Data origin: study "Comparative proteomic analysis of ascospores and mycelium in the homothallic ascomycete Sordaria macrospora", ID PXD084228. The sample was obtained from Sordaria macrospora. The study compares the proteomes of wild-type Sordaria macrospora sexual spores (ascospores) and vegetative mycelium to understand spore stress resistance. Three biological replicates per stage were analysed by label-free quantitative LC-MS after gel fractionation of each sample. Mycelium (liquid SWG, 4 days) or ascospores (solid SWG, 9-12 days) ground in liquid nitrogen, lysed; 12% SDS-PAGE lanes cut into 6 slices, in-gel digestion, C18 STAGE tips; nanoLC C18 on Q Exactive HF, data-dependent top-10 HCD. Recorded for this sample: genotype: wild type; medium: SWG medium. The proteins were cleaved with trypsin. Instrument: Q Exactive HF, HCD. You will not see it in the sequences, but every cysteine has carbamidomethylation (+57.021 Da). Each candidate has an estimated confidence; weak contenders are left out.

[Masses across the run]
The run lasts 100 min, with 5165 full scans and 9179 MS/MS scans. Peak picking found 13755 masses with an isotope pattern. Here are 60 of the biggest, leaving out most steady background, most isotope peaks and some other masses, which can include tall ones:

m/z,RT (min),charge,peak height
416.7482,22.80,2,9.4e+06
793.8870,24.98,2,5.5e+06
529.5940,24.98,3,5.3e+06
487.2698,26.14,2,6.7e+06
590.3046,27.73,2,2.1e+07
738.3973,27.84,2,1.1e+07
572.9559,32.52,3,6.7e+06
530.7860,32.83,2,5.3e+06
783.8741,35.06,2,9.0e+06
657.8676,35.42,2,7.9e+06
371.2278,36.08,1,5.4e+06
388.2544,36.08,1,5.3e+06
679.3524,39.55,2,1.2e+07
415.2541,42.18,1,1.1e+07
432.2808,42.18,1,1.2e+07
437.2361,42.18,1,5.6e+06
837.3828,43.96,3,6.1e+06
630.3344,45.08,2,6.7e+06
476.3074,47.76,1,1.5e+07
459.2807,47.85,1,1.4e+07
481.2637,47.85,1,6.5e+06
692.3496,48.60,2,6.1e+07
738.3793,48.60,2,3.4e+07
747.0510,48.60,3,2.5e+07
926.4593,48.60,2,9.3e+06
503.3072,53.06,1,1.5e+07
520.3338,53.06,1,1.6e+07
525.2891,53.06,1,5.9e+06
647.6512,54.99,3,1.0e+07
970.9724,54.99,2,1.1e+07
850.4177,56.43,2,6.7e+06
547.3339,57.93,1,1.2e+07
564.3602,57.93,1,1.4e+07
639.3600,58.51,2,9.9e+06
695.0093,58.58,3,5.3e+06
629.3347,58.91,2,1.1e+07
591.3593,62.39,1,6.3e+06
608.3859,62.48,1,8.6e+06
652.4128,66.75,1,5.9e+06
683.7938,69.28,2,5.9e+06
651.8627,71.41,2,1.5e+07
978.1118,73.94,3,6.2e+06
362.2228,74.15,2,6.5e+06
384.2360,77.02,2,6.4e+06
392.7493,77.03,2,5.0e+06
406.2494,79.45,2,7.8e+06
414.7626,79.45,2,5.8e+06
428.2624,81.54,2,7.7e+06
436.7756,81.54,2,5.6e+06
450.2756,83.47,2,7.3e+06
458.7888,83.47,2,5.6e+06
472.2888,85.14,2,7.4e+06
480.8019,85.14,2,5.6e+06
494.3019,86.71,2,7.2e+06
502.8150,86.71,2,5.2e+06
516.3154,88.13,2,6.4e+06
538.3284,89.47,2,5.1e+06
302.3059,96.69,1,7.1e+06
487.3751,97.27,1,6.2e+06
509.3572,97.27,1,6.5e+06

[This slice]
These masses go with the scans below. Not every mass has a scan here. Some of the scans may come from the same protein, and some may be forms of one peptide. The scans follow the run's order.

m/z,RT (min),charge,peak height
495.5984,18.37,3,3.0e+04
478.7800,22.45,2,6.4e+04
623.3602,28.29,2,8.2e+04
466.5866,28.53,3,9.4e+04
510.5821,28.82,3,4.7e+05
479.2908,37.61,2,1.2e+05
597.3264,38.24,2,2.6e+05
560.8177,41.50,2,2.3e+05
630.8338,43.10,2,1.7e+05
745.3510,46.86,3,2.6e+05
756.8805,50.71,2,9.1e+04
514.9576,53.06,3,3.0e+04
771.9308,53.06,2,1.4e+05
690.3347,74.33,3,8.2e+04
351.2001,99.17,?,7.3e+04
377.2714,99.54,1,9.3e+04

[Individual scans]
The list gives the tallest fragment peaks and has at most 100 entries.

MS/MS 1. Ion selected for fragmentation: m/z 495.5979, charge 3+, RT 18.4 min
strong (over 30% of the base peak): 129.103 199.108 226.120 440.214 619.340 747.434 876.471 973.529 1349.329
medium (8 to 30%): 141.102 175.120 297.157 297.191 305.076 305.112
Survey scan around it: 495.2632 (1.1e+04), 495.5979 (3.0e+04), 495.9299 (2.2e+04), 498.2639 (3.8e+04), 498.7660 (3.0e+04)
Ion assignments: y1 +R = 175.120, y5 = 619.340, y6 +K = 747.434, y7 +E = 876.471, y8 +P = 973.529, b3 +APG = 226.120, b4 +A = 297.157, a2 = 141.102, PGAVD internal = 440.214
Proposed peptides:
1. APGAVDPEKTETLR isolated at M+1 (secure)

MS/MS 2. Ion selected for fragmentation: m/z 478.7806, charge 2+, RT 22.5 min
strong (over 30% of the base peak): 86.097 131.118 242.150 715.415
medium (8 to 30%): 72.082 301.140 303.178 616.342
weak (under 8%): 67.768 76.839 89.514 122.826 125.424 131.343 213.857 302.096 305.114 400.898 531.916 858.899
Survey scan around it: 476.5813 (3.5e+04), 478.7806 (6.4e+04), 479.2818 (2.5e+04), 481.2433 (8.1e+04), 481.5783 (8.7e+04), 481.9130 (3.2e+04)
Ion assignments: y2 +QR = 303.178, y5 +ALE = 616.342, y6 +V = 715.415, b2 +LQ = 242.150, immonium V = 72.082, immonium L/I = 86.097
Proposed peptides:
1. LQVALEQR (probable)

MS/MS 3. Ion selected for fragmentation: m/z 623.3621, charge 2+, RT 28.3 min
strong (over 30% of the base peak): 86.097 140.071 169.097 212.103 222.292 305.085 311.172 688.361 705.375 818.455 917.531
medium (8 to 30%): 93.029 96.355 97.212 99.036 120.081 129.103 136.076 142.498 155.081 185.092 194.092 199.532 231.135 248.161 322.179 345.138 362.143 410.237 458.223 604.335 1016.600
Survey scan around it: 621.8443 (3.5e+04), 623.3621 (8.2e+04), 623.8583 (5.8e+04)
Ion assignments: y2 +TK = 248.161, y5 +ENL = 604.335, y6 +T = 705.375, y7 +I = 818.455, y8 +V = 917.531, y9 +V = 1016.600, y1-H2O = 129.103, y2-NH3 = 231.135, y6-NH3 = 688.361, b2-H2O = 212.103, b3-H2O = 311.172, b4-H2O = 410.237, TEN internal = 345.138, ITEN internal = 458.223, immonium L/I = 86.097
Proposed peptides:
1. QTVVITENLTK (probable)

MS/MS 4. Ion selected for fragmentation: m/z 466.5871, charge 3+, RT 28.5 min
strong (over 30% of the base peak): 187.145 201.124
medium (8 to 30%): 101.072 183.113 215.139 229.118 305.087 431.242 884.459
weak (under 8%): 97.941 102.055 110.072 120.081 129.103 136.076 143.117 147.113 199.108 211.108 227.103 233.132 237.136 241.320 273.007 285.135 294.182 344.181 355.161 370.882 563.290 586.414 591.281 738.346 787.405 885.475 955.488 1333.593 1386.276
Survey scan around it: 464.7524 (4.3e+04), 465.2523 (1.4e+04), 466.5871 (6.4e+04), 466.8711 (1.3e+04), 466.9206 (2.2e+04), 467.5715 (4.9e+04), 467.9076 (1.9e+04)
Ion assignments: y1 +K = 147.113, y2 +F = 294.182, y3 +H = 431.242, y6 +EQV = 787.405, y7 +P = 884.459, y8 +A = 955.488, b2 +TL = 215.139, b3 +E = 344.181, y1-H2O = 129.103, a2 = 187.145, PE-CO internal = 199.108, EV-CO internal = 201.124, EV-H2O internal = 211.108, PE internal = 227.103, EV internal = 229.118, VH internal = 237.136, HF internal = 285.135, PEQ internal = 355.161, immonium Q = 101.072, immonium E = 102.055, immonium H = 110.072, immonium F = 120.081
Proposed peptides:
1. TLEVAPEQVHFK (secure)

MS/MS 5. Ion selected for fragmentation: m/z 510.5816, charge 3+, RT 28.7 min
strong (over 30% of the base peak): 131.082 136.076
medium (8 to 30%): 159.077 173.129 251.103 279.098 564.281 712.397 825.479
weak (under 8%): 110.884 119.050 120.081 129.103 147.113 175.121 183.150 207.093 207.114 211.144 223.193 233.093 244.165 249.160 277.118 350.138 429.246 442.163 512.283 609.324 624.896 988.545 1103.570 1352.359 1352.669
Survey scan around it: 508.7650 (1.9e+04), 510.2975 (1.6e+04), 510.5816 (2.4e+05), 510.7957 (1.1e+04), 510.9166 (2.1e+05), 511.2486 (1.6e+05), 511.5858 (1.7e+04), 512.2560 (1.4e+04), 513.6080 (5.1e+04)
Ion assignments: none
Proposed peptides: not identified

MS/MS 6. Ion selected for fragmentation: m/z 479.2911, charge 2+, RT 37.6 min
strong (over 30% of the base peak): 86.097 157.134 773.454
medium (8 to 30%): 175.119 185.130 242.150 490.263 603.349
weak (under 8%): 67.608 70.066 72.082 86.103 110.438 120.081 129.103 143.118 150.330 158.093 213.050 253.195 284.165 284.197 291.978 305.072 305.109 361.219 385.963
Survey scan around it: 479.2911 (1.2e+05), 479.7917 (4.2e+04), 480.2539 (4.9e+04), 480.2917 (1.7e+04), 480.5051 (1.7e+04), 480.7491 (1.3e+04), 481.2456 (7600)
Ion assignments: y1 +R = 175.119, y3 +SV = 361.219, y4 +E = 490.263, y5 +L = 603.349, y7 +GL = 773.454, b2 +AI = 185.130, b3 +G = 242.150, y1-NH3 = 158.093, a2 = 157.134, IGL internal = 284.197, immonium V = 72.082, immonium L/I = 86.097
Proposed peptides:
1. AIGLLESVR (secure)

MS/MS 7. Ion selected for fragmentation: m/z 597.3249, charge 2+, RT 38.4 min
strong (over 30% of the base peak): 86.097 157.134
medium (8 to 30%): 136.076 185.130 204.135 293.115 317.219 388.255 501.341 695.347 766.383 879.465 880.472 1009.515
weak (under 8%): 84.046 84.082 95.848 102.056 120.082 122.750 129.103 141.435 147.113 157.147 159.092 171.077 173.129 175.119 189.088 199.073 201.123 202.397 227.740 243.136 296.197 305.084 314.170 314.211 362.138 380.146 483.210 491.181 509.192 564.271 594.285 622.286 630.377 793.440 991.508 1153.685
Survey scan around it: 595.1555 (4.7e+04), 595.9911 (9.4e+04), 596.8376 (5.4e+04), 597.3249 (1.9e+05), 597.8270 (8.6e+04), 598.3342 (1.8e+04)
Ion assignments: y1 +K = 147.113, y2 +G = 204.135, y3 +L = 317.219, y4 +A = 388.255, y5 +I = 501.341, y6 +E = 630.377, y7 +Y = 793.440, y8 +S = 880.472, y9 +E = 1009.515, b2 +AI = 185.130, b3 +E = 314.170, b5 +SY = 564.271, y1-H2O = 129.103, y9-H2O = 991.508, a2 = 157.134, IE internal = 243.136, YE internal = 293.115, ESY internal = 380.146, immonium E-H2O = 84.046, immonium K-NH3 = 84.082, immonium L/I = 86.097, immonium E = 102.056, immonium Y = 136.076
Proposed peptides:
1. AIESYEIALGK (secure)

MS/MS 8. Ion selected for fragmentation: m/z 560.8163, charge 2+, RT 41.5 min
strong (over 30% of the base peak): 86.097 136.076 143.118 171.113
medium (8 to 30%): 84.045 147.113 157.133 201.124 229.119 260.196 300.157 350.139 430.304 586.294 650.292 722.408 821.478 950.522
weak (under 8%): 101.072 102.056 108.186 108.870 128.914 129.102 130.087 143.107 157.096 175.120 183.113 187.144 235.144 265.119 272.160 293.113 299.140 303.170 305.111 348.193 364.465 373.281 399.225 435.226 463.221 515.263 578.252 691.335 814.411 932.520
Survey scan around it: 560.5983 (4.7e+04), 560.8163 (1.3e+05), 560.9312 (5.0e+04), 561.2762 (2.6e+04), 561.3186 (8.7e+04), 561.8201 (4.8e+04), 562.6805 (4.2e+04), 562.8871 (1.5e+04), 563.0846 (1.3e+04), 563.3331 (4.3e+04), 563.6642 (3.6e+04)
Ion assignments: y1 +K = 147.113, y2 +L = 260.196, y3 +L = 373.281, y4 +G = 430.304, y6 +YE = 722.408, y7 +V = 821.478, y8 +E = 950.522, b2 +AV = 171.113, b3 +E = 300.157, b4 +V = 399.225, b6 +YE = 691.335, y1-H2O = 129.102, y1-NH3 = 130.087, y8-H2O = 932.520, a2 = 143.118, a3 = 272.160, VE-CO internal = 201.124, VE internal = 229.119, YE-CO internal = 265.119, YE internal = 293.113, YEGL internal = 463.221, immonium E-H2O = 84.045, immonium L/I = 86.097, immonium E = 102.056, immonium Y = 136.076
Proposed peptides:
1. AVEVYEGLLK (secure)

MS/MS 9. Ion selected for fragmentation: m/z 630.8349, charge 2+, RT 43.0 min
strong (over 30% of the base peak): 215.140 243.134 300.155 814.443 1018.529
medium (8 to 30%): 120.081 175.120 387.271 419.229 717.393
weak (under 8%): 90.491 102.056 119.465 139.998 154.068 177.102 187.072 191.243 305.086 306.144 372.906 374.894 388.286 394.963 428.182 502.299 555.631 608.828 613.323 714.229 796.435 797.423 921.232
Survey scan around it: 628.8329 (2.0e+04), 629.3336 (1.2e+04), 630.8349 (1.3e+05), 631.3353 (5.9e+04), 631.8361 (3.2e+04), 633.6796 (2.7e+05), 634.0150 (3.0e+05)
Ion assignments: y1 +R = 175.120, y3 +VL = 387.271, y4 +D = 502.299, y6 +SQ = 717.393, y7 +P = 814.443, y9 +GF = 1018.529, b2 +LE = 243.134, b3 +G = 300.155, y7-H2O = 796.435, y7-NH3 = 797.423, a2 = 215.140, EG internal = 187.072, immonium E = 102.056, immonium F = 120.081
Proposed peptides:
1. LEGFPSQDVLR (secure)

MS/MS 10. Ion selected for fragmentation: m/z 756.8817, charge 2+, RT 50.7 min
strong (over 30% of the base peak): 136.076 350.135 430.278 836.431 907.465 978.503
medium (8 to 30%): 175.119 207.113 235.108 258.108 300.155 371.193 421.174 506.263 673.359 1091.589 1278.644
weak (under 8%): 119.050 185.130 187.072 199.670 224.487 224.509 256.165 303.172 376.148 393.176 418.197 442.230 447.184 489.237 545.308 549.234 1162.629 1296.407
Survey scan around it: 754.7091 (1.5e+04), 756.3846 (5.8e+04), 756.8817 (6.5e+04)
Ion assignments: y1 +R = 175.119, y4 +ALA = 430.278, y5 +D = 545.308, y6 +Q = 673.359, y7 +Y = 836.431, y8 +A = 907.465, y9 +A = 978.503, y10 +L = 1091.589, y11 +A = 1162.629, b2 +YA = 235.108, b3 +D = 350.135, b4 +A = 421.174, a2 = 207.113, a4 = 393.176, AL internal = 185.130, AD internal = 187.072, ALA internal = 256.165, ADA internal = 258.108, DAL internal = 300.155, ADAL internal = 371.193, immonium Y = 136.076
Proposed peptides:
1. YADALAAYQDALAR isolated at M+1 (secure)

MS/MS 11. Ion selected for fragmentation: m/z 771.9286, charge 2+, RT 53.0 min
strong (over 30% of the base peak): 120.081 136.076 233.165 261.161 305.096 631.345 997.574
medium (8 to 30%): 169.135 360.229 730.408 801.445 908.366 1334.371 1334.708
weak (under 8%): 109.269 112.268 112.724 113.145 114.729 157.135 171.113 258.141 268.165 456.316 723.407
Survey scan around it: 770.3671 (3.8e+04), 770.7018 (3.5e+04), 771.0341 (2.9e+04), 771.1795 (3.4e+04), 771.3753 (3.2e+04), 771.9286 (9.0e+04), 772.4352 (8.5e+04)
Ion assignments: y6 = 631.345, y7 +V = 730.408, y8 +A = 801.445, y10 +PV = 997.574, b2 +FL = 261.161, b3 +V = 360.229, y2-NH3 = 258.141, a2 = 233.165, VA internal = 171.113, PVA internal = 268.165, immonium F = 120.081
Proposed peptides:
1. FLVADPVAVGEAVQK (probable)

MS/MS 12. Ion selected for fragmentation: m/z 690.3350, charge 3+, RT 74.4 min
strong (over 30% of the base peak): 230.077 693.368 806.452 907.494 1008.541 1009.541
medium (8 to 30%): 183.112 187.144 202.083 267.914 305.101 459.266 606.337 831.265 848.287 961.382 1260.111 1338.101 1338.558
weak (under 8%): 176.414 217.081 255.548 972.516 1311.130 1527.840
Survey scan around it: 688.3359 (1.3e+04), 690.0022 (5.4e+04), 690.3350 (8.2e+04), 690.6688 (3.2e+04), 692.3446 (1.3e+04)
Ion assignments: y4 = 459.266, y5 +F = 606.337, y6 +S = 693.368, y7 +I = 806.452, y8 +T = 907.494, y9 +T = 1008.541, b2 +ND = 230.077, b8 = 848.287, b9 +L = 961.382, b8-NH3 = 831.265, a2 = 202.083, DT internal = 217.081, y9 isotope = 1009.541
Proposed peptides:
1. NDDTDTDALVTTISFNLGR isolated at M+1 (secure)

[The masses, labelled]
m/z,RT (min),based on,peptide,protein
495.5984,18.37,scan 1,APGAVDPEKTETLR isolated at M+1,Tetratricopeptide repeat protein 1 (A0A8S8ZQF8)
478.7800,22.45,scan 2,LQVALEQR,Tetratricopeptide repeat protein 1 (A0A8S8ZQF8)
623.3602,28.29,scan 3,QTVVITENLTK,ABC transporter domain-containing protein (A0A8S8ZD37)
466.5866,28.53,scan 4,TLEVAPEQVHFK,Tetratricopeptide repeat protein 1 (A0A8S8ZQF8)
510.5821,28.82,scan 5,not assigned,-
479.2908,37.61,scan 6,AIGLLESVR,Tetratricopeptide repeat protein 1 (A0A8S8ZQF8)
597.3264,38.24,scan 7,AIESYEIALGK,Tetratricopeptide repeat protein 1 (A0A8S8ZQF8)
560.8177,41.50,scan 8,AVEVYEGLLK,Tetratricopeptide repeat protein 1 (A0A8S8ZQF8)
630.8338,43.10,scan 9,LEGFPSQDVLR,ABC transporter domain-containing protein (A0A8S8ZD37)
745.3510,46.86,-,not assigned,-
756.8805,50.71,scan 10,YADALAAYQDALAR isolated at M+1,Tetratricopeptide repeat protein 1 (A0A8S8ZQF8)
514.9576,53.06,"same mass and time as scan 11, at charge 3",FLVADPVAVGEAVQK,ABC transporter domain-containing protein (A0A8S8ZD37)
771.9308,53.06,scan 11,FLVADPVAVGEAVQK,ABC transporter domain-containing protein (A0A8S8ZD37)
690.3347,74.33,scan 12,NDDTDTDALVTTISFNLGR isolated at M+1,Tetratricopeptide repeat protein 1 (A0A8S8ZQF8)
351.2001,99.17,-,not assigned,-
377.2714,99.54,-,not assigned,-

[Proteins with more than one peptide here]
- Scans 1, 2, 4, 6, 7, 8, 10 and 12: 8 peptides of Tetratricopeptide repeat protein 1 (SMACR_08103, A0A8S8ZQF8). These scans cover residues 194-207, 241-254, 483-491, 600-618, 629-638, 825-835, 875-886 and 976-983 of its 1280 residues.
- Scans 3, 9 and 11: 3 peptides of ABC transporter domain-containing protein (SMACR_09589, A0A8S8ZD37). These scans cover residues 308-318, 434-448 and 521-531 of its 1114 residues.